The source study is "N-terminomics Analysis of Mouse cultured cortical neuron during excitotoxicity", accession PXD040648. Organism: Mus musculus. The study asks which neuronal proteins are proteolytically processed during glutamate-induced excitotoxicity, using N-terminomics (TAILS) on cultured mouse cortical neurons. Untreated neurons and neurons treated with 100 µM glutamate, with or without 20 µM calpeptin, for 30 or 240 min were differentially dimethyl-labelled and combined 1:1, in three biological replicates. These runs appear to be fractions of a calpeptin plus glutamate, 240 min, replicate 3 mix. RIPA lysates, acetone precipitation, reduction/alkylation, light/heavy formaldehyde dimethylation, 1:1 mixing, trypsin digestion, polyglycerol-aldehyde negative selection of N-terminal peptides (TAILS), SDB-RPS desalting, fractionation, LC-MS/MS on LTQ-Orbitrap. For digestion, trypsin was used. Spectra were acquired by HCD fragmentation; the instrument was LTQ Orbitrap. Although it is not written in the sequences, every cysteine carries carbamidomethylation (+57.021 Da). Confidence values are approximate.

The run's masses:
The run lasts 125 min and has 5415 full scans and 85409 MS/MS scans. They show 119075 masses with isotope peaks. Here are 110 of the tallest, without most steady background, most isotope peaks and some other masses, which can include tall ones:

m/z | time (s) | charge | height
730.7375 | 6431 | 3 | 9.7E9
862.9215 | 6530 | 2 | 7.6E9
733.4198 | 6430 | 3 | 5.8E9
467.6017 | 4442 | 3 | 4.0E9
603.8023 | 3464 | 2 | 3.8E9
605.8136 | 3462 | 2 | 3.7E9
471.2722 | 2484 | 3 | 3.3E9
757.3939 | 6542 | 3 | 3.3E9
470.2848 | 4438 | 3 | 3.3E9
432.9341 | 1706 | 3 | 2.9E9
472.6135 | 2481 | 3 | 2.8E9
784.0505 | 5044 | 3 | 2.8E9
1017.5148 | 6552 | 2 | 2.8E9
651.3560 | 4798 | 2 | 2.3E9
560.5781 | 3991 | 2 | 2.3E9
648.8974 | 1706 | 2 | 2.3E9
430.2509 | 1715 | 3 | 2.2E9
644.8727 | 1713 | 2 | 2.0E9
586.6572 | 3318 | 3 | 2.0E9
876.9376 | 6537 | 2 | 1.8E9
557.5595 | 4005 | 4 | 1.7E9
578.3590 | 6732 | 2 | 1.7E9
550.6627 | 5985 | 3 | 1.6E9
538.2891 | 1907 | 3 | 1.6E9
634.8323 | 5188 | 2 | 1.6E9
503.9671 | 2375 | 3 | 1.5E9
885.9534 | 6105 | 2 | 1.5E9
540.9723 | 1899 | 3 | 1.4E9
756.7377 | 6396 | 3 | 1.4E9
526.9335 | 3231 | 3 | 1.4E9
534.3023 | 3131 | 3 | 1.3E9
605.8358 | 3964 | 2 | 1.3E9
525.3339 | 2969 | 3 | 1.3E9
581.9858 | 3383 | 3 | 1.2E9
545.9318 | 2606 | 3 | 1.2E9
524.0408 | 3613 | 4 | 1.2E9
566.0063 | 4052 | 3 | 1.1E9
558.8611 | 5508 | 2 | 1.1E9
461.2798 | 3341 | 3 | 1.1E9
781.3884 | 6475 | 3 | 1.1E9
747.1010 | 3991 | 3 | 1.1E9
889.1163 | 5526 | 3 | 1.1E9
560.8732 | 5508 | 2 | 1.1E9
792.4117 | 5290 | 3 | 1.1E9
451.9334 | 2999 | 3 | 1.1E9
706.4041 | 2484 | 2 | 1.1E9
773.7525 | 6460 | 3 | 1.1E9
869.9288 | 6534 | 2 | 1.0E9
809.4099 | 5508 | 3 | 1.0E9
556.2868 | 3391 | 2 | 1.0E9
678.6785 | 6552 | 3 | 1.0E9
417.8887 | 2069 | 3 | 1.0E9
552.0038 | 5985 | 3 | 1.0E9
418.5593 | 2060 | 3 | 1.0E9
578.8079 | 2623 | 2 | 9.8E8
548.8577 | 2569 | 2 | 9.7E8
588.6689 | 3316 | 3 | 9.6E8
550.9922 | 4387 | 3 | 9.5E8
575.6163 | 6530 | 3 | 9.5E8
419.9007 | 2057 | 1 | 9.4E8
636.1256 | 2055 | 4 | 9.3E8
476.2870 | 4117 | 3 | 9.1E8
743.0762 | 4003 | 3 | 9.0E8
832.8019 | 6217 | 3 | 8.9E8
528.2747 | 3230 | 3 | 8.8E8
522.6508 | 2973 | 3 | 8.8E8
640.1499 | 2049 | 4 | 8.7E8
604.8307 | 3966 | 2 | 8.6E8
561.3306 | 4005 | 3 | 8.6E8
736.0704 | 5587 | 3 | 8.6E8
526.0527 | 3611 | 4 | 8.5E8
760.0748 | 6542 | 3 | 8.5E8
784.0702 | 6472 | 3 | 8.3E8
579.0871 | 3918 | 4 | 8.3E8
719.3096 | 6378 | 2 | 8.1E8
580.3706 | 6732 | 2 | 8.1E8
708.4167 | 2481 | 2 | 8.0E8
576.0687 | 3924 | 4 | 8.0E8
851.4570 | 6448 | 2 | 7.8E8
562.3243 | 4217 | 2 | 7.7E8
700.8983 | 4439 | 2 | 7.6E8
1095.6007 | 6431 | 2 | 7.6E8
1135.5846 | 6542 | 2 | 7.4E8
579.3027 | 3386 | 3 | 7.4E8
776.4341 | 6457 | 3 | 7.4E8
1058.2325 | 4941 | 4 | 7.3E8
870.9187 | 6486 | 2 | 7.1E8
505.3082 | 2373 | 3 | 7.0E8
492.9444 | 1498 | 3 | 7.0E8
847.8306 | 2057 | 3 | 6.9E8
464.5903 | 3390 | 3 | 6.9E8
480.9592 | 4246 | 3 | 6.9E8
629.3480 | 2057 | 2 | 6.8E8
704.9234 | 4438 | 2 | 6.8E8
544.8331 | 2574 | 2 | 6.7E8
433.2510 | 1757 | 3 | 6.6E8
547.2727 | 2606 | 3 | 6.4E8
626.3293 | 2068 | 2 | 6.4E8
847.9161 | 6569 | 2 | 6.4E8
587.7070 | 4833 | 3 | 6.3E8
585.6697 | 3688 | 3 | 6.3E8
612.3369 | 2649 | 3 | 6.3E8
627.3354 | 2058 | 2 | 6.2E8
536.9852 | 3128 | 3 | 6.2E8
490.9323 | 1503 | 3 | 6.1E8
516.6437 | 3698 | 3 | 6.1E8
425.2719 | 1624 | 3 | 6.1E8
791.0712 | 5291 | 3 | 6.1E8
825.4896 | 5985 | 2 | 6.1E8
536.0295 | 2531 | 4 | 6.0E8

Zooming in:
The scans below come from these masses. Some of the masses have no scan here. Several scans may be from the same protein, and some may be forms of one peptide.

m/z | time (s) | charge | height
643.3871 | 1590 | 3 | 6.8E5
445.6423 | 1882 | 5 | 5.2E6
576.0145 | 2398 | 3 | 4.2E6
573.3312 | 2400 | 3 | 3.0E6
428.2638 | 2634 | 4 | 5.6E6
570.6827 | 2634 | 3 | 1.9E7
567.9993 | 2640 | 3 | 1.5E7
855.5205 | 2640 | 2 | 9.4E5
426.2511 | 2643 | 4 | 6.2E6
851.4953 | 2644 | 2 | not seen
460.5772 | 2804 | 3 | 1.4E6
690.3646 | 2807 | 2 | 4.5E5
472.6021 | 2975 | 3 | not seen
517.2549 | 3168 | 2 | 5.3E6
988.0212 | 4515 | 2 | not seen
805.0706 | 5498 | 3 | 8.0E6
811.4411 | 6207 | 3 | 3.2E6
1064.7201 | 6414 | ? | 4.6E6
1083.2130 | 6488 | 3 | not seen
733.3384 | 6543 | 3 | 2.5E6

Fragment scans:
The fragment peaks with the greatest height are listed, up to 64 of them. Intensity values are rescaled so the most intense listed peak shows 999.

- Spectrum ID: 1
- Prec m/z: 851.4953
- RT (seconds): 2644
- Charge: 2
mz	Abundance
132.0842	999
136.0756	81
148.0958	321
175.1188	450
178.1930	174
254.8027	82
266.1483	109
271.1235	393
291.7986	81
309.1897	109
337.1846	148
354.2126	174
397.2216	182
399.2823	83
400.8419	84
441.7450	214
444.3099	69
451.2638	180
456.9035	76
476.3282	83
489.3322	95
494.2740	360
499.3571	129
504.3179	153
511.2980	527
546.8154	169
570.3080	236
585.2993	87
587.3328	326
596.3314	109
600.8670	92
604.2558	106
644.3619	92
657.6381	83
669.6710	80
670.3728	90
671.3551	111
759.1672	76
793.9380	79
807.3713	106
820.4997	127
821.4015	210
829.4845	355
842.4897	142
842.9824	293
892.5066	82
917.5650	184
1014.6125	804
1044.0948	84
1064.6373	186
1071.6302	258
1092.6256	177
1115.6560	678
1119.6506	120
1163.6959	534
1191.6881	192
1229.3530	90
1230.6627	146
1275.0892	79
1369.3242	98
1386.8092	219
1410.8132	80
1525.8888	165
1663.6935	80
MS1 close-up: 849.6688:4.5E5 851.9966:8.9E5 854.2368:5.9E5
Fragment assignments:
m/z 175.1188: y1
m/z 266.1483: int PPA
m/z 337.1846: int PPAA
m/z 397.2216: y4-NH3
m/z 441.7450: b7++
m/z 444.3099: a3
m/z 494.2740: y5-NH3
m/z 504.3179: int PPPLV
m/z 511.2980: y5
m/z 546.8154: b9++
m/z 570.3080: b4-NH3
m/z 587.3328: b4
m/z 670.3728: b5-H2O
m/z 671.3551: b5-NH3
m/z 820.4997: y8
m/z 842.4897: precursor-H2O++
m/z 842.9824: precursor-NH3++
m/z 917.5650: y9
m/z 1014.6125: y10
m/z 1092.6256: b9
m/z 1115.6560: y11
m/z 1163.6959: a10
m/z 1191.6881: b10
m/z 1386.8092: y13
Putative IDs:
1) MR(+28.03)K(+28.03)DTPPPLVPPAAR - 0.85
2) something else - 0.15

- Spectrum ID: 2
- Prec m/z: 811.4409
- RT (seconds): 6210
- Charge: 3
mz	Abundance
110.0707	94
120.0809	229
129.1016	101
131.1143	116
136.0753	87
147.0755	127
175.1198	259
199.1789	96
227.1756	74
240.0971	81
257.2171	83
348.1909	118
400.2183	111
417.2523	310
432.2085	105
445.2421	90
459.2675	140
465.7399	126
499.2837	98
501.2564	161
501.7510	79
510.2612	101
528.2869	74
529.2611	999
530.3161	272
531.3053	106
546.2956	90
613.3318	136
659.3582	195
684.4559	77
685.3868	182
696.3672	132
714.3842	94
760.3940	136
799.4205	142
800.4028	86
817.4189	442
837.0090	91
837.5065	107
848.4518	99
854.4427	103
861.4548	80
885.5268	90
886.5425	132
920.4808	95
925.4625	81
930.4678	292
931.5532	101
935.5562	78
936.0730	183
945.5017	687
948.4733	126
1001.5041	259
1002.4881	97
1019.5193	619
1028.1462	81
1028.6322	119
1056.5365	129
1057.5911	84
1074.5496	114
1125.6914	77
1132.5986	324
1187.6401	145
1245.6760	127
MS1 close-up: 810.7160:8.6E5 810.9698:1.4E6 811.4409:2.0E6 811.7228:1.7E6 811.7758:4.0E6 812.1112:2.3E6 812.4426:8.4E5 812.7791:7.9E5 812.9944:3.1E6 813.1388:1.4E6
Fragment assignments:
m/z 120.0809: imm(F)
m/z 136.0753: imm(Y)
m/z 147.0755: y1
m/z 199.1789: int LL-CO
m/z 227.1756: int LL
m/z 400.2183: b4
m/z 417.2523: int PYK(+28.03)
m/z 432.2085: y4
m/z 465.7399: b9-H2O++
m/z 499.2837: b5
m/z 501.2564: b10-H2O++
m/z 501.7510: b10-NH3++
m/z 510.2612: b10++
m/z 529.2611: y5
m/z 546.2956: int EPYK(+28.03)
m/z 613.3318: b6
m/z 685.3868: y6
m/z 696.3672: b7-H2O
m/z 714.3842: b7
m/z 848.4518: y7
m/z 861.4548: b8
m/z 920.4808: a9
m/z 930.4678: b9-H2O
m/z 945.5017: y8
m/z 948.4733: b9
m/z 1001.5041: b10-H2O
m/z 1002.4881: b10-NH3
m/z 1019.5193: b10
m/z 1056.5365: y9-H2O
m/z 1074.5496: y9
m/z 1132.5986: b11
m/z 1187.6401: y10
m/z 1245.6760: b12
Putative IDs:
1) GADK(+28.03)VNTFSALLLEPYK(+28.03)PPSTQ - 0.85
2) something else - 0.15

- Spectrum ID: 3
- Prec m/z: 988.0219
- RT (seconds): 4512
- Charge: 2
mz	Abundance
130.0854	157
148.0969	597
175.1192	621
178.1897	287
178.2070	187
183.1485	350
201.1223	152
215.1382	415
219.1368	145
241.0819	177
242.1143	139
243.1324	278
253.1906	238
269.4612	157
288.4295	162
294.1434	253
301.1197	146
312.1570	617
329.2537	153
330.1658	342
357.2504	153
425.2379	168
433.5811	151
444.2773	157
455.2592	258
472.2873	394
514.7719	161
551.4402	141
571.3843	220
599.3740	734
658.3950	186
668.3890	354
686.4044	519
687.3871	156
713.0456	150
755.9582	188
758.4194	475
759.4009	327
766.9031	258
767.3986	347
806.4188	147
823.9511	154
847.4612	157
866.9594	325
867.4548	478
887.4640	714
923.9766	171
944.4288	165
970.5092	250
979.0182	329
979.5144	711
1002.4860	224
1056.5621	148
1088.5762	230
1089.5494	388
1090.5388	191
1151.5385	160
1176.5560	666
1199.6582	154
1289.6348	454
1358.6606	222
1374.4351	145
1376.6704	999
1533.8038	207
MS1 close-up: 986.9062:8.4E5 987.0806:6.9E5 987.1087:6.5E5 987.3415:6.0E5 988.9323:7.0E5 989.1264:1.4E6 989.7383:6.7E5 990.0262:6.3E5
Fragment assignments:
m/z 175.1192: y1
m/z 201.1223: int IS
m/z 215.1382: a2
m/z 243.1324: b2
m/z 312.1570: b3-H2O
m/z 330.1658: b3
m/z 357.2504: int SLK(+28.03)
m/z 425.2379: b4-H2O
m/z 455.2592: y4-NH3
m/z 472.2873: y4
m/z 571.3843: a5
m/z 599.3740: b5
m/z 668.3890: b6-H2O
m/z 686.4044: b6
m/z 687.3871: y6
m/z 758.4194: y7
m/z 766.9031: y14++
m/z 767.3986: y14++ 13C
m/z 866.9594: y16++
m/z 867.4548: y16++ 13C
m/z 887.4640: y8
m/z 979.0182: precursor-H2O++
m/z 979.5144: precursor-NH3++
m/z 1002.4860: y9
m/z 1088.5762: b10
m/z 1176.5560: y11
m/z 1289.6348: y12
m/z 1358.6606: y13-H2O
m/z 1376.6704: y13
Putative IDs:
1) EISLK(+28.03)SLSSDEATNPISR - 0.90

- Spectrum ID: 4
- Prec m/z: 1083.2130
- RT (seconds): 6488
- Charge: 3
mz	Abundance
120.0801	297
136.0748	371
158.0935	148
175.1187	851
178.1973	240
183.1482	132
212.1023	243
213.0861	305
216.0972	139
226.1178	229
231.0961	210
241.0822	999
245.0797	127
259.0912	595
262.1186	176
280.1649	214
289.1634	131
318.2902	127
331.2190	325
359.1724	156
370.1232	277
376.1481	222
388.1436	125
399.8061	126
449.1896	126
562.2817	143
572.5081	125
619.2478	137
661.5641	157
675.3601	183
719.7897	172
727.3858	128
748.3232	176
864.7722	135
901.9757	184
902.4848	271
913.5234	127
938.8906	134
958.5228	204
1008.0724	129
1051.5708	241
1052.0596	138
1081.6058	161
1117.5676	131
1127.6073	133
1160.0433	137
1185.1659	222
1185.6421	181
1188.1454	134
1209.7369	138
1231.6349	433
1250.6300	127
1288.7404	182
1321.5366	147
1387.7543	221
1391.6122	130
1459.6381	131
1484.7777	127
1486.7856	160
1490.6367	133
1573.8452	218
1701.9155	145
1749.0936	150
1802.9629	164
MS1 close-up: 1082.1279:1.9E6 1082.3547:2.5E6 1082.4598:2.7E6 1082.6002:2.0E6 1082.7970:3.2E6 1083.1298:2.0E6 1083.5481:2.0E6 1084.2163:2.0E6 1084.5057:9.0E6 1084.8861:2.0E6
Fragment assignments:
m/z 120.0801: imm(F)
m/z 158.0935: y1-NH3
m/z 175.1187: y1
m/z 216.0972: int NT
m/z 231.0961: a2
m/z 241.0822: b2-H2O
m/z 259.0912: b2
m/z 262.1186: int FN
m/z 370.1232: b3-H2O
m/z 449.1896: y3
m/z 562.2817: y4
m/z 675.3601: y5
m/z 901.9757: y15++
m/z 902.4848: y7
m/z 958.5228: y16++
m/z 1008.0724: y17++
m/z 1051.5708: y18++
m/z 1117.5676: y9
m/z 1185.1659: y21++
m/z 1231.6349: y10
m/z 1387.7543: y11
m/z 1486.7856: y26-NH3++
m/z 1573.8452: y13
m/z 1701.9155: y14
m/z 1802.9629: y15
Putative IDs:
1) EEEEFNTGPLSVLTQSVK(+28.03)NNTQVLINCR - 0.90

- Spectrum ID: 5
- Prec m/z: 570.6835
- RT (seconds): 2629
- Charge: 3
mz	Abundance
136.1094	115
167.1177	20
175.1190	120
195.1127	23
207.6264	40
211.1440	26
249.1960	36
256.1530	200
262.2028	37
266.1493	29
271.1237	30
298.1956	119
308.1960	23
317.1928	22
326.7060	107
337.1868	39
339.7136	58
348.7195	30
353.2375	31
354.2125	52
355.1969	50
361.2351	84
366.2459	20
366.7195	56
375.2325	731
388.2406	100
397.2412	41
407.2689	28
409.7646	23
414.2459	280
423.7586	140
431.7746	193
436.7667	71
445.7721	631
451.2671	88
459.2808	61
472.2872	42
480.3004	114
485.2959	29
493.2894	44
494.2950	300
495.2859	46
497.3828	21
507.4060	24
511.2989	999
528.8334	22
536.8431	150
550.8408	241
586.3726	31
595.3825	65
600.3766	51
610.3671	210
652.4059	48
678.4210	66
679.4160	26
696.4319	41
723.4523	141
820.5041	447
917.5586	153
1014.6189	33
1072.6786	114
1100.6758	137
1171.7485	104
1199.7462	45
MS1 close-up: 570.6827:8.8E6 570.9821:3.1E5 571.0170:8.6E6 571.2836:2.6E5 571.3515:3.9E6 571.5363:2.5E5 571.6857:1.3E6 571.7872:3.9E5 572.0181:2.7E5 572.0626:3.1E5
Relative to scan 1, the neutral mass is about 8.05 Da heavier. Recurring here: scan 1's y1, y5, y8, y9 and y10. Shifted by that mass, divided by the ion's charge: scan 1's b4 to 595.3825, b7++ to 445.7721, b9 to 1100.6758, b9++ to 550.8408, b10 to 1199.7462.
Fragment assignments:
m/z 136.1094: a1
m/z 167.1177: int PP-CO
m/z 175.1190: y1
m/z 195.1127: int PP
m/z 207.6264: y4++
m/z 211.1440: int PL
m/z 256.1530: y5++
m/z 266.1493: int PPA
m/z 298.1956: b4++
m/z 308.1960: int PPL
m/z 317.1928: y3
m/z 337.1868: int PPAA
m/z 339.7136: b5-H2O++
m/z 348.7195: b5++
m/z 388.2406: b6-H2O++
m/z 397.2412: b6++
m/z 414.2459: y4
m/z 436.7667: b7-H2O++
m/z 445.7721: b7++
m/z 459.2808: y9++
m/z 485.2959: b8-H2O++
m/z 494.2950: b8++
m/z 511.2989: y5
m/z 550.8408: b9++
m/z 595.3825: b4
m/z 600.3766: b10++
m/z 610.3671: y6
m/z 678.4210: b5-H2O
m/z 696.4319: b5
m/z 723.4523: y7
m/z 820.5041: y8
m/z 917.5586: y9
m/z 1014.6189: y10
m/z 1072.6786: a9
m/z 1100.6758: b9
m/z 1171.7485: a10
m/z 1199.7462: b10
Putative IDs:
1) (+32.06)-MRK(+32.06)DTPPPLVPPAAR - 0.90

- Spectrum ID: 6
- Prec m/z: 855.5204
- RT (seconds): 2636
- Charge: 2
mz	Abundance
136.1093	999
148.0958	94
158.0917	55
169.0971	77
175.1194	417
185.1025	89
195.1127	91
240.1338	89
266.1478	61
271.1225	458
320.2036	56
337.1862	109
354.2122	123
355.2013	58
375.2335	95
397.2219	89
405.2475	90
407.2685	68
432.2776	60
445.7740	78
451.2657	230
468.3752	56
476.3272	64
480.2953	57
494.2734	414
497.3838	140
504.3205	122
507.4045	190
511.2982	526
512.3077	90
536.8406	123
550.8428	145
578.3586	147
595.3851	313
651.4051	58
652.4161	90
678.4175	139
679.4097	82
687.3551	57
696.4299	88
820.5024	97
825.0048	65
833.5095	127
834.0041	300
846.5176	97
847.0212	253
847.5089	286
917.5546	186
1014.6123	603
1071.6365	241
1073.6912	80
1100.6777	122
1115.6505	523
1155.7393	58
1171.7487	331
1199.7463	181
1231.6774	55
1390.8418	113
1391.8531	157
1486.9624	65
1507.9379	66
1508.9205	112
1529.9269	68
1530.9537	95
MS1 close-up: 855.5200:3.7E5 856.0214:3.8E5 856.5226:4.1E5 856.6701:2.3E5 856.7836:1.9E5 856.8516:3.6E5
Same neutral mass as scan 5, in a different charge state and at about the same time. Recurring here: scan 5's b9, b9++, b10, y1, y5, y8, y9 and y10.
Fragment assignments:
m/z 136.1093: a1
m/z 158.0917: y1-NH3
m/z 169.0971: int PA
m/z 175.1194: y1
m/z 195.1127: int PP
m/z 240.1338: int PAA
m/z 320.2036: b2
m/z 337.1862: int PPAA
m/z 397.2219: y4-NH3
m/z 405.2475: int PPPL
m/z 407.2685: int PPLV
m/z 445.7740: b7++
m/z 494.2734: y5-NH3
m/z 504.3205: int PPPLV
m/z 511.2982: y5
m/z 550.8428: b9++
m/z 578.3586: b4-NH3
m/z 595.3851: b4
m/z 678.4175: b5-H2O
m/z 679.4097: b5-NH3
m/z 696.4299: b5
m/z 820.5024: y8
m/z 846.5176: precursor-H2O++
m/z 917.5546: y9
m/z 1014.6123: y10
m/z 1100.6777: b9
m/z 1115.6505: y11
m/z 1171.7487: a10
m/z 1199.7463: b10
m/z 1390.8418: y13
m/z 1391.8531: y13 13C
m/z 1529.9269: y14-NH3
Putative IDs:
1) (+32.06)-MRK(+32.06)DTPPPLVPPAAR - 0.90

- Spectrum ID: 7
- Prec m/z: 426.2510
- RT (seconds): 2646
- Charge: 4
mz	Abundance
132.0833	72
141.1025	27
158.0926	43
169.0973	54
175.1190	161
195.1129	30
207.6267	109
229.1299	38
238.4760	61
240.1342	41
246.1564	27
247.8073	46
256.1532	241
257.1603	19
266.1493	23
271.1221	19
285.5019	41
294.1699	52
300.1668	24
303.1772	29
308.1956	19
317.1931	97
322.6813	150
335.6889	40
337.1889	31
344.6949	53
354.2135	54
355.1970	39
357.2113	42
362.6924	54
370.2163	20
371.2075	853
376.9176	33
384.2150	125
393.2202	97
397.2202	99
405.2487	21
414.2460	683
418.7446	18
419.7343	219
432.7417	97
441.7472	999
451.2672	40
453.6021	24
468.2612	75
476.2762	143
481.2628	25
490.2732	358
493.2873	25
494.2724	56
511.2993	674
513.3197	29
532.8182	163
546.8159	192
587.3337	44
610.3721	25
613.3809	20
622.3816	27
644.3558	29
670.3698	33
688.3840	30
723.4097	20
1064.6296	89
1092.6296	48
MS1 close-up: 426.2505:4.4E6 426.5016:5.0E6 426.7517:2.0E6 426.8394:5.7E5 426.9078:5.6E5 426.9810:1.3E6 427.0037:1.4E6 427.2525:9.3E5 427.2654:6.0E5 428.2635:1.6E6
Same neutral mass as scan 1, at another charge and at about the same time. The peaks in common include that scan's b4, b7++, b9, b9++, y1 and y5.
Fragment assignments:
m/z 141.1025: int PA-CO
m/z 158.0926: y1-NH3
m/z 169.0973: int PA
m/z 175.1190: y1
m/z 195.1129: int PP
m/z 207.6267: y4++
m/z 229.1299: y2-NH3
m/z 240.1342: int PAA
m/z 246.1564: y2
m/z 256.1532: y5++
m/z 266.1493: int PPA
m/z 294.1699: b4++
m/z 300.1668: y3-NH3
m/z 308.1956: int PPL
m/z 317.1931: y3
m/z 335.6889: b5-H2O++
m/z 337.1889: int PPAA
m/z 344.6949: b5++
m/z 384.2150: b6-H2O++
m/z 393.2202: b6++
m/z 397.2202: y4-NH3
m/z 405.2487: int PPPL
m/z 414.2460: y4
m/z 432.7417: b7-H2O++
m/z 441.7472: b7++
m/z 490.2732: b8++
m/z 494.2724: y5-NH3
m/z 511.2993: y5
m/z 546.8159: b9++
m/z 587.3337: b4
m/z 610.3721: y6
m/z 670.3698: b5-H2O
m/z 688.3840: b5
m/z 1064.6296: a9
m/z 1092.6296: b9
Putative IDs:
1) MR(+28.03)K(+28.03)DTPPPLVPPAAR - 0.80
2) something else - 0.20

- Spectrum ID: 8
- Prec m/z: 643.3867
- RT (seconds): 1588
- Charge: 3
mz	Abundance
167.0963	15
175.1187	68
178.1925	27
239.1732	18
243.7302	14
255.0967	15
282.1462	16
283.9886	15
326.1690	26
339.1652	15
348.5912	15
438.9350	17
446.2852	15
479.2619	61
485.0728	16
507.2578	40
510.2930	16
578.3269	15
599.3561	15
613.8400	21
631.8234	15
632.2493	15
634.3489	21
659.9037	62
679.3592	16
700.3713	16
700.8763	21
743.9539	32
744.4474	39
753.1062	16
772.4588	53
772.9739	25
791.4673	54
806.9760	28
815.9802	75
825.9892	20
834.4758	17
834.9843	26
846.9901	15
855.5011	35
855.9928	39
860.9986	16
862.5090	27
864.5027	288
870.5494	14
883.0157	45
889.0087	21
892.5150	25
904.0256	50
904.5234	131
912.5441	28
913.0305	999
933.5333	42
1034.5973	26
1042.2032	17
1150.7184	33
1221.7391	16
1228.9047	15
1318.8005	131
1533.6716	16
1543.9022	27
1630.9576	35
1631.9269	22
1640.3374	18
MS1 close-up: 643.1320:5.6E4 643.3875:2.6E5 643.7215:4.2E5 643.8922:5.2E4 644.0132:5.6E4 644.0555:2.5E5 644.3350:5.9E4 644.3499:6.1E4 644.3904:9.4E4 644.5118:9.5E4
Fragment assignments:
m/z 175.1187: y1
m/z 282.1462: int PPS
m/z 339.1652: int PPSG
m/z 507.2578: int PPSGPA
m/z 659.9037: y13++
m/z 743.9539: y15++
m/z 772.4588: y16++
m/z 791.4673: y7
m/z 806.9760: y17-H2O++
m/z 815.9802: y17++
m/z 855.5011: y18-H2O++
m/z 855.9928: y18-NH3++
m/z 862.5090: y8
m/z 864.5027: y18++
m/z 904.0256: y19-H2O++
m/z 904.5234: y19-NH3++
m/z 913.0305: y19++
m/z 933.5333: y9
m/z 1150.7184: y11
m/z 1221.7391: y12
m/z 1318.8005: y13
m/z 1543.9022: y16
m/z 1630.9576: y17
Putative IDs:
1) (+32.06)-APPSGPAPAGK(+32.06)AAPK(+32.06)GTSNR - 0.90

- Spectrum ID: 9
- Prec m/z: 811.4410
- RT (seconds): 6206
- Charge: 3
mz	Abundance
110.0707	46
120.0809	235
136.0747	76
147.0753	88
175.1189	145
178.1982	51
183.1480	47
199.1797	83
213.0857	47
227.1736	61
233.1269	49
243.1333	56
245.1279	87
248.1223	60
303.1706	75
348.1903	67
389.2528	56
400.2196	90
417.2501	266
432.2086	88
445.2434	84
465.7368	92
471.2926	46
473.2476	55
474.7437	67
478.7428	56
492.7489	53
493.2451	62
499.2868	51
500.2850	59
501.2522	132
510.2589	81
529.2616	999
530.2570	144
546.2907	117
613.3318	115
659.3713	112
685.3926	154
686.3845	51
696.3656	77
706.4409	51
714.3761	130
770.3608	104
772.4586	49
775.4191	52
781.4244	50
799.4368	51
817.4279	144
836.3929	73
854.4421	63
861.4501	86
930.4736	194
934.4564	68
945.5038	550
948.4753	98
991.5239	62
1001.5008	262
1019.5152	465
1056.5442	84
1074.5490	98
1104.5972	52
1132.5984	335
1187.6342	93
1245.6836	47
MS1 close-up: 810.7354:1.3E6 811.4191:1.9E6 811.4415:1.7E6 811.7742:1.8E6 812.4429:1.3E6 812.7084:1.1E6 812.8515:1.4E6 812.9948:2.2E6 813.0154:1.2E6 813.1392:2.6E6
The same precursor as scan 2 and at about the same time. Shared peaks include scan 2's b12, y1, y4, y5, y6, y8, y9 and y10.
Fragment assignments:
m/z 120.0809: imm(F)
m/z 136.0747: imm(Y)
m/z 147.0753: y1
m/z 199.1797: int LL-CO
m/z 227.1736: int LL
m/z 243.1333: int LE
m/z 248.1223: y2
m/z 400.2196: b4
m/z 417.2501: int PYK(+28.03)
m/z 432.2086: y4
m/z 465.7368: b9-H2O++
m/z 471.2926: a5
m/z 473.2476: y8++
m/z 474.7437: b9++
m/z 499.2868: b5
m/z 501.2522: b10-H2O++
m/z 510.2589: b10++
m/z 529.2616: y5
m/z 546.2907: int EPYK(+28.03)
m/z 613.3318: b6
m/z 685.3926: y6
m/z 686.3845: a7
m/z 696.3656: b7-H2O
m/z 714.3761: b7
m/z 861.4501: b8
m/z 930.4736: b9-H2O
m/z 945.5038: y8
m/z 948.4753: b9
m/z 991.5239: a10
m/z 1001.5008: b10-H2O
m/z 1019.5152: b10
m/z 1056.5442: y9-H2O
m/z 1074.5490: y9
m/z 1104.5972: a11
m/z 1132.5984: b11
m/z 1187.6342: y10
m/z 1245.6836: b12
Putative IDs:
1) GADK(+28.03)VNTFSALLLEPYK(+28.03)PPSTQ - 0.85
2) something else - 0.15

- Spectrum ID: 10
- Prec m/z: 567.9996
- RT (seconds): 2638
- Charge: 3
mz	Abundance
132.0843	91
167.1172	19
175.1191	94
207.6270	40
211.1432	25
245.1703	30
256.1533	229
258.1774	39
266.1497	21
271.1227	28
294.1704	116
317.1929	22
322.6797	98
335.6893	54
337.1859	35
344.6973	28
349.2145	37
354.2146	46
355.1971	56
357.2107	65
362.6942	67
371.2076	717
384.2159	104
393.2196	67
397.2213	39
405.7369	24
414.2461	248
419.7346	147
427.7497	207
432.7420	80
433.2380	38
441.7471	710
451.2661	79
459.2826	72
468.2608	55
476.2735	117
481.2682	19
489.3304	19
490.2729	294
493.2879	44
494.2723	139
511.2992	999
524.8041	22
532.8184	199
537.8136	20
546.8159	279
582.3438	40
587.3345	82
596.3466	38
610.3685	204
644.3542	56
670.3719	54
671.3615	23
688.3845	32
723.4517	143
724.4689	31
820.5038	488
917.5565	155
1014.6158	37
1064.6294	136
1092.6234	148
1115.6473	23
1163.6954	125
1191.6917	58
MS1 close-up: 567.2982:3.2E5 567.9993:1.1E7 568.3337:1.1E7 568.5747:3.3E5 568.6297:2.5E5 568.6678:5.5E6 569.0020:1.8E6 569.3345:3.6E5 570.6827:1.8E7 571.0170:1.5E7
The same neutral mass as scan 1, in a different charge state and at about the same time. A modification may sit on another residue here, which would move the fragments between the two sites. Shared peaks include that scan's b9, b9++, b10, y1, y5, y8, y9 and y10.
Fragment assignments:
m/z 132.0843: a1
m/z 175.1191: y1
m/z 207.6270: y4++
m/z 211.1432: int PL
m/z 256.1533: y5++
m/z 266.1497: int PPA
m/z 294.1704: b4++
m/z 317.1929: y3
m/z 335.6893: b5-H2O++
m/z 337.1859: int PPAA
m/z 344.6973: b5++
m/z 384.2159: b6-H2O++
m/z 393.2196: b6++
m/z 397.2213: y4-NH3
m/z 414.2461: y4
m/z 432.7420: b7-H2O++
m/z 433.2380: b7-NH3++
m/z 441.7471: b7++
m/z 459.2826: y9++
m/z 481.2682: b8-H2O++
m/z 490.2729: b8++
m/z 494.2723: y5-NH3
m/z 511.2992: y5
m/z 537.8136: b9-H2O++
m/z 546.8159: b9++
m/z 587.3345: b4
m/z 596.3466: b10++
m/z 610.3685: y6
m/z 670.3719: b5-H2O
m/z 671.3615: b5-NH3
m/z 688.3845: b5
m/z 723.4517: y7
m/z 820.5038: y8
m/z 917.5565: y9
m/z 1014.6158: y10
m/z 1064.6294: a9
m/z 1092.6234: b9
m/z 1163.6954: a10
m/z 1191.6917: b10
Putative IDs:
1) (+28.03)-MRK(+28.03)DTPPPLVPPAAR - 0.90

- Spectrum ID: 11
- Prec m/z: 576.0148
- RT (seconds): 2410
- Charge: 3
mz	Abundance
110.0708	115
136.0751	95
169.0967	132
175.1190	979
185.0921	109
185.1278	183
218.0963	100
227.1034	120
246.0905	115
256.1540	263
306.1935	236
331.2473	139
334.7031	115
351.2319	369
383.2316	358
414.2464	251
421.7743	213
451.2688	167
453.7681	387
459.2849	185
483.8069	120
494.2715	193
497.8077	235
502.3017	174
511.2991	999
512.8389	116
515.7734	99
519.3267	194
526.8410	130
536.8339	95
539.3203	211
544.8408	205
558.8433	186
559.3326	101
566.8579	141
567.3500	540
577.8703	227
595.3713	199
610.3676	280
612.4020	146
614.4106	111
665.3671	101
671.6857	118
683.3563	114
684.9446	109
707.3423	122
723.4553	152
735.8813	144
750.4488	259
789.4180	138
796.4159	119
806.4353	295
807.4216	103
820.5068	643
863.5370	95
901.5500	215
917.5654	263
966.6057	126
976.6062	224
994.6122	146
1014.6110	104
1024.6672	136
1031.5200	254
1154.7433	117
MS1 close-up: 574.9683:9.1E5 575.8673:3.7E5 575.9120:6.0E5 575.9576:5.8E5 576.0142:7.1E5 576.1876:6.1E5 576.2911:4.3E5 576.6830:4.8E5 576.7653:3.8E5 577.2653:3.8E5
Relative to scan 5, the neutral mass is about 15.99 Da heavier. The peaks in common include that scan's y5, y5++, y6, y7, y8, y9, y9++ and y10. Moved by the same mass, divided by the ion's charge: scan 5's b4++ to 306.1935, b7++ to 453.7681, b8++ to 502.3017, b9++ to 558.8433.
Fragment assignments:
m/z 175.1190: y1
m/z 256.1540: y5++
m/z 306.1935: b4++
m/z 414.2464: y4
m/z 453.7681: b7++
m/z 459.2849: y9++
m/z 494.2715: y5-NH3
m/z 502.3017: b8++
m/z 511.2991: y5
m/z 558.8433: b9++
m/z 610.3676: y6
m/z 723.4553: y7
m/z 820.5068: y8
m/z 917.5654: y9
m/z 1014.6110: y10
Putative IDs:
1) (+32.06)-M(+15.99)RK(+32.06)DTPPPLVPPAAR - 0.90

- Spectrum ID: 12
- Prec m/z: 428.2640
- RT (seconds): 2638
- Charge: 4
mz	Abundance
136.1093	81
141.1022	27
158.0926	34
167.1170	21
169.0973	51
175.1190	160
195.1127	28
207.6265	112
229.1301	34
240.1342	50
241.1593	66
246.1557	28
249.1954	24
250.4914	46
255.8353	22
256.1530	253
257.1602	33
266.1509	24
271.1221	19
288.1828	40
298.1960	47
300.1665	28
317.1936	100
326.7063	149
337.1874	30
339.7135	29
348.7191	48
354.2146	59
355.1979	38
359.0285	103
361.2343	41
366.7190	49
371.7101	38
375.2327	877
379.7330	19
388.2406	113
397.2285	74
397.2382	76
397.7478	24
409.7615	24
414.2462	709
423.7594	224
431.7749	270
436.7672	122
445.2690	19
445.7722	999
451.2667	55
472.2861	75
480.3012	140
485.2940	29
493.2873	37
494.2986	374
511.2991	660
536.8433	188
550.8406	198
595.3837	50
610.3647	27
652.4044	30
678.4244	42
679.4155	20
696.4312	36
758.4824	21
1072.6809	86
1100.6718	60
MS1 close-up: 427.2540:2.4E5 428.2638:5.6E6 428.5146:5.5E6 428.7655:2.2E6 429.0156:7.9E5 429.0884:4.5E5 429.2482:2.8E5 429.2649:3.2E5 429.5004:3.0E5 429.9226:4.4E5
Same neutral mass as scan 6, in a different charge state and at about the same time. The peaks in common include scan 6's b4, b5, b7++, b9, b9++, y1 and y5.
Fragment assignments:
m/z 136.1093: a1
m/z 141.1022: int PA-CO
m/z 158.0926: y1-NH3
m/z 167.1170: int PP-CO
m/z 169.0973: int PA
m/z 175.1190: y1
m/z 195.1127: int PP
m/z 207.6265: y4++
m/z 229.1301: y2-NH3
m/z 240.1342: int PAA
m/z 246.1557: y2
m/z 256.1530: y5++
m/z 266.1509: int PPA
m/z 298.1960: b4++
m/z 300.1665: y3-NH3
m/z 317.1936: y3
m/z 337.1874: int PPAA
m/z 339.7135: b5-H2O++
m/z 348.7191: b5++
m/z 388.2406: b6-H2O++
m/z 414.2462: y4
m/z 423.7594: precursor-H2O++++
m/z 436.7672: b7-H2O++
m/z 445.7722: b7++
m/z 485.2940: b8-H2O++
m/z 494.2986: b8++
m/z 511.2991: y5
m/z 550.8406: b9++
m/z 595.3837: b4
m/z 610.3647: y6
m/z 678.4244: b5-H2O
m/z 696.4312: b5
m/z 1072.6809: a9
m/z 1100.6718: b9
Putative IDs:
1) (+32.06)-MRK(+32.06)DTPPPLVPPAAR - 0.90

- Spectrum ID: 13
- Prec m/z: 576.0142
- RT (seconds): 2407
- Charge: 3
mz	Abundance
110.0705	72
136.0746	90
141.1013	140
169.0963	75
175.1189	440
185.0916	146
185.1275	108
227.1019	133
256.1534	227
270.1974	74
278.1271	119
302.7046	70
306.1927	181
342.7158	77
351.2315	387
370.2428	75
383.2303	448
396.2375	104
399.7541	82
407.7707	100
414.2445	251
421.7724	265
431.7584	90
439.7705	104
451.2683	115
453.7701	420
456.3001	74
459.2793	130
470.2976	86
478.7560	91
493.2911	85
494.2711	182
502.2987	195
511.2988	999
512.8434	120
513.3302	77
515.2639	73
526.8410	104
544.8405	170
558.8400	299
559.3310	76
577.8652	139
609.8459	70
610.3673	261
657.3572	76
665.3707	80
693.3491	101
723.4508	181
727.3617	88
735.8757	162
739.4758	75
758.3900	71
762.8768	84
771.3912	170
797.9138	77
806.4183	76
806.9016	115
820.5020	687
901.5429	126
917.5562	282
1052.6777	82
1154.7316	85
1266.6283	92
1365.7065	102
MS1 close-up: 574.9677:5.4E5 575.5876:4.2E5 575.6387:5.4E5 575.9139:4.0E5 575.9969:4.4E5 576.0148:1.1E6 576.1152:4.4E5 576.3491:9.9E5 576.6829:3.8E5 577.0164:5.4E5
Same precursor as scan 11 and at about the same time. The peaks in common include scan 11's y4, y5, y5++, y6, y7, y8, y9 and y9++.
Fragment assignments:
m/z 141.1013: int PA-CO
m/z 169.0963: int PA
m/z 175.1189: y1
m/z 256.1534: y5++
m/z 306.1927: b4++
m/z 396.2375: b6-H2O++
m/z 414.2445: y4
m/z 453.7701: b7++
m/z 459.2793: y9++
m/z 493.2911: b8-H2O++
m/z 494.2711: y5-NH3
m/z 502.2987: b8++
m/z 511.2988: y5
m/z 558.8400: b9++
m/z 610.3673: y6
m/z 723.4508: y7
m/z 820.5020: y8
m/z 917.5562: y9
Putative IDs:
1) (+32.06)-M(+15.99)RK(+32.06)DTPPPLVPPAAR - 0.90

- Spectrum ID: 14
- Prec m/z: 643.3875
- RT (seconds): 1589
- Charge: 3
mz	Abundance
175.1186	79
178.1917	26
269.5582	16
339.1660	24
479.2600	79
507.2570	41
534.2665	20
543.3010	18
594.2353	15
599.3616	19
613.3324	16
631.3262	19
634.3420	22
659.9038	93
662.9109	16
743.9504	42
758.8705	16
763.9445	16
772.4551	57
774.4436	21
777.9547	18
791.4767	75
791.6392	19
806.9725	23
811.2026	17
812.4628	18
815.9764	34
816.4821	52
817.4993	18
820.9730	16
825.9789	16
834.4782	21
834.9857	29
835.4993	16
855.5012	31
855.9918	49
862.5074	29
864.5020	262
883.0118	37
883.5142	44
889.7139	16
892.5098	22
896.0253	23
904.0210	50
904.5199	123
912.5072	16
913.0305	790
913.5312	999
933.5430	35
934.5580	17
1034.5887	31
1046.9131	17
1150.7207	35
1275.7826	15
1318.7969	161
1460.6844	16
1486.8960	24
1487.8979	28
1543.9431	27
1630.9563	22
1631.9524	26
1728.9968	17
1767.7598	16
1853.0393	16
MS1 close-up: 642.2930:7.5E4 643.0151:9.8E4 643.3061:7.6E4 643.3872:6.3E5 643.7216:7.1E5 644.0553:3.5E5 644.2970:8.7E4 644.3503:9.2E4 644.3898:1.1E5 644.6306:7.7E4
Same precursor as scan 8 and at about the same time. The peaks in common include that scan's y13, y13++, y15++, y16++, y17, y17++, y18++ and y19++.
Fragment assignments:
m/z 175.1186: y1
m/z 339.1660: int PPSG
m/z 507.2570: int PPSGPA
m/z 534.2665: y5
m/z 659.9038: y13++
m/z 743.9504: y15++
m/z 763.9445: y16-NH3++
m/z 772.4551: y16++
m/z 774.4436: y7-NH3
m/z 791.4767: y7
m/z 806.9725: y17-H2O++
m/z 815.9764: y17++
m/z 816.4821: y17++ 13C
m/z 855.5012: y18-H2O++
m/z 855.9918: y18-NH3++
m/z 862.5074: y8
m/z 864.5020: y18++
m/z 904.0210: y19-H2O++
m/z 904.5199: y19-NH3++
m/z 913.0305: y19++
m/z 913.5312: y19++ 13C
m/z 933.5430: y9
m/z 1150.7207: y11
m/z 1318.7969: y13
m/z 1486.8960: y15
m/z 1487.8979: y15 13C
m/z 1543.9431: y16
m/z 1630.9563: y17
m/z 1631.9524: y17 13C
Putative IDs:
1) (+32.06)-APPSGPAPAGK(+32.06)AAPK(+32.06)GTSNR - 0.90

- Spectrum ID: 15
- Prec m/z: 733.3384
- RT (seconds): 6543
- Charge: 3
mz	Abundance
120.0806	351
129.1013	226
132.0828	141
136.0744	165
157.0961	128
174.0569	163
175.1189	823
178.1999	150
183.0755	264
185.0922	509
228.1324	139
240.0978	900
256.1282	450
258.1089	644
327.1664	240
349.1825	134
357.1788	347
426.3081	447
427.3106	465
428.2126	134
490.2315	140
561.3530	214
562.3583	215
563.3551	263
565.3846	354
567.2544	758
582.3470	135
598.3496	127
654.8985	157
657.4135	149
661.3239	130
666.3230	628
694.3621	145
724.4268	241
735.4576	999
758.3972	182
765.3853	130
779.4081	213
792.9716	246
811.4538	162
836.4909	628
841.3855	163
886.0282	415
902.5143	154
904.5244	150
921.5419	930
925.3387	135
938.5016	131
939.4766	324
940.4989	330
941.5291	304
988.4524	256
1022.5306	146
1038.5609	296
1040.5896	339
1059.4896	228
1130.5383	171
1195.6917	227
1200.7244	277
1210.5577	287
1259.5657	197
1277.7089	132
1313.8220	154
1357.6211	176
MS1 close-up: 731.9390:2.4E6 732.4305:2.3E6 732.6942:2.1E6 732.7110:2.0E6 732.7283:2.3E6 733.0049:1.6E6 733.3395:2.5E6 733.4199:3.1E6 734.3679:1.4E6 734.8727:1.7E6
Fragment assignments:
m/z 120.0806: imm(F)
m/z 136.0744: imm(Y)
m/z 157.0961: a2
m/z 175.1189: y1
m/z 185.0922: b2
m/z 228.1324: a3
m/z 256.1282: b3
m/z 327.1664: b4
m/z 349.1825: y3
m/z 490.2315: b5
m/z 567.2544: y5
m/z 666.3230: y6
m/z 779.4081: y7
m/z 841.3855: b8
m/z 988.4524: b9
m/z 1059.4896: b10
m/z 1130.5383: b11
m/z 1210.5577: y11
m/z 1259.5657: b12
m/z 1357.6211: y12
Putative IDs:
1) (+42.01)-AAAAYVDHFAAECLVSMSSR - 0.99

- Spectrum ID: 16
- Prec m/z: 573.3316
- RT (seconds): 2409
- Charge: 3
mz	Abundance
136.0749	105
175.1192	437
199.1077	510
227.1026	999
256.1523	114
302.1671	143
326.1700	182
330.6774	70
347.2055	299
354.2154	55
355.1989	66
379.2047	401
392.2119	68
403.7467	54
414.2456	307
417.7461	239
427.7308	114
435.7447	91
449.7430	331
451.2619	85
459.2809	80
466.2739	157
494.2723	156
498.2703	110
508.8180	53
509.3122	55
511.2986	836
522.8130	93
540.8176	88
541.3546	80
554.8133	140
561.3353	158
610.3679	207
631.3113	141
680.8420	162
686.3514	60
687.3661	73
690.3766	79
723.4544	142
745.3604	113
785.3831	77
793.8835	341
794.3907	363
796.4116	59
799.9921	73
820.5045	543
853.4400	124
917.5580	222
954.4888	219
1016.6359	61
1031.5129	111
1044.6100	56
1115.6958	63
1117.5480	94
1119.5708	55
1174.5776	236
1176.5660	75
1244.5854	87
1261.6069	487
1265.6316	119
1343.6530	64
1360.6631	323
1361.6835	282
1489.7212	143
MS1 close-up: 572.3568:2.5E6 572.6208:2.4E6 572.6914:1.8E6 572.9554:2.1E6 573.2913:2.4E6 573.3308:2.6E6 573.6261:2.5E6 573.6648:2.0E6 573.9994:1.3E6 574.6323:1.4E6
Compared with scan 10, the neutral mass is about 16.00 Da heavier. Shared peaks include that scan's y4, y5, y5++, y6, y7, y8, y9 and y9++. Moved by the same mass, divided by the ion's charge: scan 10's b4++ to 302.1671, b7++ to 449.7430, b8++ to 498.2703, b9++ to 554.8133.
Fragment assignments:
m/z 175.1192: y1
m/z 256.1523: y5++
m/z 302.1671: b4++
m/z 392.2119: b6-H2O++
m/z 414.2456: y4
m/z 449.7430: b7++
m/z 459.2809: y9++
m/z 494.2723: y5-NH3
m/z 498.2703: b8++
m/z 511.2986: y5
m/z 554.8133: b9++
m/z 610.3679: y6
m/z 723.4544: y7
m/z 820.5045: y8
m/z 917.5580: y9
Putative IDs:
1) M(+15.99)R(+28.03)K(+28.03)DTPPPLVPPAAR - 0.85
2) something else - 0.15

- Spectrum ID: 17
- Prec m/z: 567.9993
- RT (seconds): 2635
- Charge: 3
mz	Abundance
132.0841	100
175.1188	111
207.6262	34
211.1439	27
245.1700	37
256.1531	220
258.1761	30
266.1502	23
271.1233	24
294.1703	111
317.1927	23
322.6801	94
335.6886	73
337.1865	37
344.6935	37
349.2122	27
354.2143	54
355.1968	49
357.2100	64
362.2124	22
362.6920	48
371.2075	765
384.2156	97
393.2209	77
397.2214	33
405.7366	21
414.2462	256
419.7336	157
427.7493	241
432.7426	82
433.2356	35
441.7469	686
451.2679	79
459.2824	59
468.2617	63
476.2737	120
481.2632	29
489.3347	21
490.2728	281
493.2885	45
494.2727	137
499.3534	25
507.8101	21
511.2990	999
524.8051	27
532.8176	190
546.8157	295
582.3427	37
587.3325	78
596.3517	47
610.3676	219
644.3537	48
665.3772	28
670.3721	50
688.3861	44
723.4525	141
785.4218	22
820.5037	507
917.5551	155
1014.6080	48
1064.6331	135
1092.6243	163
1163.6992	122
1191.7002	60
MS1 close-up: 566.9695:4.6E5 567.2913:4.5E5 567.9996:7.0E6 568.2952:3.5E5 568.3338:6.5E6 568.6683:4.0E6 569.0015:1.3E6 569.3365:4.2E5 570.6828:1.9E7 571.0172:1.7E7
Same neutral mass as scan 1, in a different charge state and at about the same time. The peaks in common include that scan's b9, b9++, b10, y1, y5, y8, y9 and y10.
Fragment assignments:
m/z 175.1188: y1
m/z 207.6262: y4++
m/z 211.1439: int PL
m/z 256.1531: y5++
m/z 266.1502: int PPA
m/z 294.1703: b4++
m/z 317.1927: y3
m/z 335.6886: b5-H2O++
m/z 337.1865: int PPAA
m/z 344.6935: b5++
m/z 384.2156: b6-H2O++
m/z 393.2209: b6++
m/z 397.2214: y4-NH3
m/z 414.2462: y4
m/z 432.7426: b7-H2O++
m/z 433.2356: b7-NH3++
m/z 441.7469: b7++
m/z 459.2824: y9++
m/z 481.2632: b8-H2O++
m/z 490.2728: b8++
m/z 494.2727: y5-NH3
m/z 507.8101: y10++
m/z 511.2990: y5
m/z 546.8157: b9++
m/z 587.3325: b4
m/z 596.3517: b10++
m/z 610.3676: y6
m/z 670.3721: b5-H2O
m/z 688.3861: b5
m/z 723.4525: y7
m/z 820.5037: y8
m/z 917.5551: y9
m/z 1014.6080: y10
m/z 1064.6331: a9
m/z 1092.6243: b9
m/z 1163.6992: a10
m/z 1191.7002: b10
Putative IDs:
1) MR(+28.03)K(+28.03)DTPPPLVPPAAR - 0.80
2) something else - 0.20

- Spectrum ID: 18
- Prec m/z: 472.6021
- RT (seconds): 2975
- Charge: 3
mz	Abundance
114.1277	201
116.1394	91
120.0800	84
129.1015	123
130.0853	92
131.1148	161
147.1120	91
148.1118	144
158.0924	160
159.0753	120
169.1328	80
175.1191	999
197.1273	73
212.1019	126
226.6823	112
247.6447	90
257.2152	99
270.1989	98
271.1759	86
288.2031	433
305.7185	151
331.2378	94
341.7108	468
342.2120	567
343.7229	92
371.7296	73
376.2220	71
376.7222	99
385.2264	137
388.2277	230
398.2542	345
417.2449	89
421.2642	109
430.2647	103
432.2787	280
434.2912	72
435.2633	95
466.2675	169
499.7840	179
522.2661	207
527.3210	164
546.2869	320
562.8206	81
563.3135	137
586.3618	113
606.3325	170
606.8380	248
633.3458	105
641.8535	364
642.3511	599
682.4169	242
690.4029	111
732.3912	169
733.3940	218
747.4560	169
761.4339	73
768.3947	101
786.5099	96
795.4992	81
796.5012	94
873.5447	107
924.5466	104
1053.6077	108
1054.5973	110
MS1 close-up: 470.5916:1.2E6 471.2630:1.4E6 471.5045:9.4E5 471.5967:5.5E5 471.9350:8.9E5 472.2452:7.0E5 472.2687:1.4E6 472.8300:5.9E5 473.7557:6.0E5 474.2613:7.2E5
Fragment assignments:
m/z 120.0800: imm(F)
m/z 158.0924: y1-NH3
m/z 175.1191: y1
m/z 341.7108: y5++
m/z 398.2542: y6++
m/z 522.2661: y4
m/z 562.8206: y9++
m/z 606.3325: y10++
m/z 606.8380: y10++ 13C
m/z 633.3458: y11-NH3++
m/z 641.8535: y11++
m/z 682.4169: y5
m/z 795.4992: y6
m/z 924.5466: y7
m/z 1053.6077: y8
Putative IDs:
1) (+32.06)-TASAEEIK(+32.06)AFER - 0.90

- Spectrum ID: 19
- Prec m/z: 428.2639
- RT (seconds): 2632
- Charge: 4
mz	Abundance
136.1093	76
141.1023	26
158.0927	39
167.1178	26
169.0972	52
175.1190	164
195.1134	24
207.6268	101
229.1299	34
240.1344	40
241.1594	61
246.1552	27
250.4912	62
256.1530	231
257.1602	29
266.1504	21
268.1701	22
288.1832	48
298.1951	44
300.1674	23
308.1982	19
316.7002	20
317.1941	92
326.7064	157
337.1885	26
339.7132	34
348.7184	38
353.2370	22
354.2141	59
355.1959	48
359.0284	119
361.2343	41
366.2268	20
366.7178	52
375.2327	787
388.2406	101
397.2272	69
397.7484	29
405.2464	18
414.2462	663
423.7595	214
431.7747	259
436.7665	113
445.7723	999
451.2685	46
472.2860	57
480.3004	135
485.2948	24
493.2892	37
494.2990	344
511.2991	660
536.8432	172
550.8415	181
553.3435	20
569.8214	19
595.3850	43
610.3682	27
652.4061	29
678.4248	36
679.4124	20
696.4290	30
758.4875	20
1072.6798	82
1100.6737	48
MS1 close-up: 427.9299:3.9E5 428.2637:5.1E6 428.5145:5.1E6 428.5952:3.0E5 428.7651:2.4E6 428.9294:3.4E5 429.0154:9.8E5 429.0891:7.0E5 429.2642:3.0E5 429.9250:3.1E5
Same neutral mass as scan 6, in a different charge state and at about the same time. The peaks in common include that scan's b4, b5, b7++, b9, b9++, y1 and y5.
Fragment assignments:
m/z 136.1093: a1
m/z 141.1023: int PA-CO
m/z 158.0927: y1-NH3
m/z 167.1178: int PP-CO
m/z 169.0972: int PA
m/z 175.1190: y1
m/z 195.1134: int PP
m/z 207.6268: y4++
m/z 229.1299: y2-NH3
m/z 240.1344: int PAA
m/z 246.1552: y2
m/z 256.1530: y5++
m/z 266.1504: int PPA
m/z 298.1951: b4++
m/z 300.1674: y3-NH3
m/z 308.1982: int PPL
m/z 317.1941: y3
m/z 337.1885: int PPAA
m/z 339.7132: b5-H2O++
m/z 348.7184: b5++
m/z 388.2406: b6-H2O++
m/z 414.2462: y4
m/z 423.7595: precursor-H2O++++
m/z 436.7665: b7-H2O++
m/z 445.7723: b7++
m/z 485.2948: b8-H2O++
m/z 494.2990: b8++
m/z 511.2991: y5
m/z 550.8415: b9++
m/z 595.3850: b4
m/z 610.3682: y6
m/z 678.4248: b5-H2O
m/z 696.4290: b5
m/z 1072.6798: a9
m/z 1100.6737: b9
Putative IDs:
1) (+32.06)-MRK(+32.06)DTPPPLVPPAAR - 0.90

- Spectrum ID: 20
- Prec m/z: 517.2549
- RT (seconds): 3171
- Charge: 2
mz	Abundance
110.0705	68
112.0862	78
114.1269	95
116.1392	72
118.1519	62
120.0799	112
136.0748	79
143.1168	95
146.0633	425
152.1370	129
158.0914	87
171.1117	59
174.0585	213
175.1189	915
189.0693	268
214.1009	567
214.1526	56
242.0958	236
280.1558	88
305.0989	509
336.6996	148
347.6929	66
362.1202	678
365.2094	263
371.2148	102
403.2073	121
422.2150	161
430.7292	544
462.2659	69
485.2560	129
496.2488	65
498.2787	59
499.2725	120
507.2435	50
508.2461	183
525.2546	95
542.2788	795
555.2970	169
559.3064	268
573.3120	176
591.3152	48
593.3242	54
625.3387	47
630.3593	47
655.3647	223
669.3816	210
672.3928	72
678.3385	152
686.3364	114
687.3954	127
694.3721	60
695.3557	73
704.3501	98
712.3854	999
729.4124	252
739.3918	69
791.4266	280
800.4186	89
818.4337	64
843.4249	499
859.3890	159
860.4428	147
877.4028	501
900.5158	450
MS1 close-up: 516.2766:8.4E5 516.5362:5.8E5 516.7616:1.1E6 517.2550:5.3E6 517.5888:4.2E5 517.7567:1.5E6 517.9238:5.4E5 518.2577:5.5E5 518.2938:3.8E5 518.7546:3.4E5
Fragment assignments:
m/z 112.0862: imm(R-NH3)
m/z 143.1168: int GL-CO
m/z 146.0633: a1
m/z 158.0914: y1-NH3
m/z 171.1117: int GL
m/z 174.0585: b1
m/z 175.1189: y1
m/z 189.0693: int MG
m/z 280.1558: y5++
m/z 305.0989: b2
m/z 336.6996: y6++
m/z 362.1202: b3
m/z 365.2094: y7++
m/z 371.2148: y3-NH3
m/z 422.2150: y8-NH3++
m/z 430.7292: y8++
m/z 485.2560: y4-NH3
m/z 508.2461: precursor-H2O++
m/z 542.2788: y5-NH3
m/z 559.3064: y5
m/z 655.3647: y6-NH3
m/z 672.3928: y6
m/z 712.3854: y7-NH3
m/z 729.4124: y7
m/z 843.4249: y8-NH3
m/z 859.3890: b8
Putative IDs:
1) (+42.01)-MMGLGNGRR - 0.99

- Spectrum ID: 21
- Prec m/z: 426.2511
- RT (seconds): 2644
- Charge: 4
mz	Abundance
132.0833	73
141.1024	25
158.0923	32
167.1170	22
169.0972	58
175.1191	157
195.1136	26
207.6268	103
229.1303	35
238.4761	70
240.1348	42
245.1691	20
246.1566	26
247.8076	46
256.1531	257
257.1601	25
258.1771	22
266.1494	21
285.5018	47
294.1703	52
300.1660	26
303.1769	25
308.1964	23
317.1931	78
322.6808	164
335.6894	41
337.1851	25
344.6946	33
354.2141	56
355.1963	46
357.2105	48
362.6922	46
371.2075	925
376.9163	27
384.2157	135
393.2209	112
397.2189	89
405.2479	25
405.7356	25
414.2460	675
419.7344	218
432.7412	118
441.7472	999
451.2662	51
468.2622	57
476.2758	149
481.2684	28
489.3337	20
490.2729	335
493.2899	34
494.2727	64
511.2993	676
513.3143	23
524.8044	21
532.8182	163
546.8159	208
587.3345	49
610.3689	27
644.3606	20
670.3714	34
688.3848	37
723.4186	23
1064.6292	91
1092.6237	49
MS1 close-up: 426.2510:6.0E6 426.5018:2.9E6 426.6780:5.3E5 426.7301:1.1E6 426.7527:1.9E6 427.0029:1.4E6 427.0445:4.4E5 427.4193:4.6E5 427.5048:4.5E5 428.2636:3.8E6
Same neutral mass as scan 1, in a different charge state and at about the same time. The peaks in common include that scan's b4, b7++, b9, b9++, y1 and y5.
Fragment assignments:
m/z 141.1024: int PA-CO
m/z 158.0923: y1-NH3
m/z 167.1170: int PP-CO
m/z 169.0972: int PA
m/z 175.1191: y1
m/z 195.1136: int PP
m/z 207.6268: y4++
m/z 229.1303: y2-NH3
m/z 240.1348: int PAA
m/z 246.1566: y2
m/z 256.1531: y5++
m/z 266.1494: int PPA
m/z 294.1703: b4++
m/z 300.1660: y3-NH3
m/z 308.1964: int PPL
m/z 317.1931: y3
m/z 335.6894: b5-H2O++
m/z 337.1851: int PPAA
m/z 344.6946: b5++
m/z 384.2157: b6-H2O++
m/z 393.2209: b6++
m/z 397.2189: y4-NH3
m/z 405.2479: int PPPL
m/z 414.2460: y4
m/z 432.7412: b7-H2O++
m/z 441.7472: b7++
m/z 481.2684: b8-H2O++
m/z 490.2729: b8++
m/z 494.2727: y5-NH3
m/z 511.2993: y5
m/z 546.8159: b9++
m/z 587.3345: b4
m/z 610.3689: y6
m/z 670.3714: b5-H2O
m/z 688.3848: b5
m/z 1064.6292: a9
m/z 1092.6237: b9
Putative IDs:
1) MR(+28.03)K(+28.03)DTPPPLVPPAAR - 0.85
2) something else - 0.15

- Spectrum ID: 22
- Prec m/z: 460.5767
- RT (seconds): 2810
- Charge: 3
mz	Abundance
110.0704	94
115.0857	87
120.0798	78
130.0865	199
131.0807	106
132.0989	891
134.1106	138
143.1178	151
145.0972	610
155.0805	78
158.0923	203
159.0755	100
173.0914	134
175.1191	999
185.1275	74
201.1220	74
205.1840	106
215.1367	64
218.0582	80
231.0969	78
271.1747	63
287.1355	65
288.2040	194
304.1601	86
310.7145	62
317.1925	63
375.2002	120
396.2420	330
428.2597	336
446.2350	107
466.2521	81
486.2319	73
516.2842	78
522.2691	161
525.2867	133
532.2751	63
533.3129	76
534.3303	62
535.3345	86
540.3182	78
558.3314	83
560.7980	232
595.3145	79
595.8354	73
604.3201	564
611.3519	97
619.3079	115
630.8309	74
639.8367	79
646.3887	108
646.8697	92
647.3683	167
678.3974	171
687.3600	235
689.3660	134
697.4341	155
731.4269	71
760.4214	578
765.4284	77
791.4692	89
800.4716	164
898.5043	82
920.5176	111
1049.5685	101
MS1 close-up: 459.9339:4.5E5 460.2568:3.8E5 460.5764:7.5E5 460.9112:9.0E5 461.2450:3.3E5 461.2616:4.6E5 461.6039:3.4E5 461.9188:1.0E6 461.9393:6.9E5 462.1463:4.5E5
Fragment assignments:
m/z 120.0798: imm(F)
m/z 131.0807: int AS-CO
m/z 145.0972: a2
m/z 155.0805: b2-H2O
m/z 158.0923: y1-NH3
m/z 159.0755: int AS
m/z 173.0914: b2
m/z 175.1191: y1
m/z 287.1355: y2-NH3
m/z 304.1601: y2
m/z 396.2420: y6++
m/z 516.2842: y8-H2O++
m/z 522.2691: y4
m/z 525.2867: y8++
m/z 560.7980: y9++
m/z 595.3145: y10-H2O++
m/z 604.3201: y10++
m/z 630.8309: y11-H2O++
m/z 639.8367: y11++
m/z 678.3974: y5
m/z 791.4692: y6
m/z 920.5176: y7
m/z 1049.5685: y8
Putative IDs:
1) TASAEEIK(+28.03)AFER - 0.90

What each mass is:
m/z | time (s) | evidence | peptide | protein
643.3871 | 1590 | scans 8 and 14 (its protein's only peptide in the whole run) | (+32.06)-APPSGPAPAGK(+32.06)AAPK(+32.06)GTSNR | Cc2d1a (rests on one peptide)
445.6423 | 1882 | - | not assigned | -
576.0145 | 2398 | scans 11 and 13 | (+32.06)-M(+15.99)RK(+32.06)DTPPPLVPPAAR | Wdr77
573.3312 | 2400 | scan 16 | M(+15.99)R(+28.03)K(+28.03)DTPPPLVPPAAR | Wdr77
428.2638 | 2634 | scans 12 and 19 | (+32.06)-MRK(+32.06)DTPPPLVPPAAR | Wdr77
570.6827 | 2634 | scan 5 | (+32.06)-MRK(+32.06)DTPPPLVPPAAR | Wdr77
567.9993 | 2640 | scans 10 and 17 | (+28.03)-MRK(+28.03)DTPPPLVPPAAR | Wdr77
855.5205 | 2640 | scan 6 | (+32.06)-MRK(+32.06)DTPPPLVPPAAR | Wdr77
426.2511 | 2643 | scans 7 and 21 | MR(+28.03)K(+28.03)DTPPPLVPPAAR | Wdr77
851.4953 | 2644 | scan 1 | MR(+28.03)K(+28.03)DTPPPLVPPAAR | Wdr77
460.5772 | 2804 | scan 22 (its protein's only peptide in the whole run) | TASAEEIK(+28.03)AFER | Plaa (rests on one peptide)
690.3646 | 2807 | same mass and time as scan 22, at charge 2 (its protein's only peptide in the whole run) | TASAEEIK(+28.03)AFER | Plaa (rests on one peptide)
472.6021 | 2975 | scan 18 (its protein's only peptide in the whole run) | (+32.06)-TASAEEIK(+32.06)AFER | Plaa (rests on one peptide)
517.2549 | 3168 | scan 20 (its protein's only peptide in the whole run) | (+42.01)-MMGLGNGRR | Golm1 (rests on one peptide)
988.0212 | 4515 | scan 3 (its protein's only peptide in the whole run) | EISLK(+28.03)SLSSDEATNPISR | Nufip2 (rests on one peptide)
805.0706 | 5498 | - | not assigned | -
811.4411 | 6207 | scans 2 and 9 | GADK(+28.03)VNTFSALLLEPYK(+28.03)PPSTQ | Get3
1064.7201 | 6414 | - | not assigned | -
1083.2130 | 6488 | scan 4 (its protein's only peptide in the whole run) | EEEEFNTGPLSVLTQSVK(+28.03)NNTQVLINCR | Snrpd2 (rests on one peptide)
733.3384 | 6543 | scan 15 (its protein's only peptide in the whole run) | (+42.01)-AAAAYVDHFAAECLVSMSSR | Klf13 (rests on one peptide)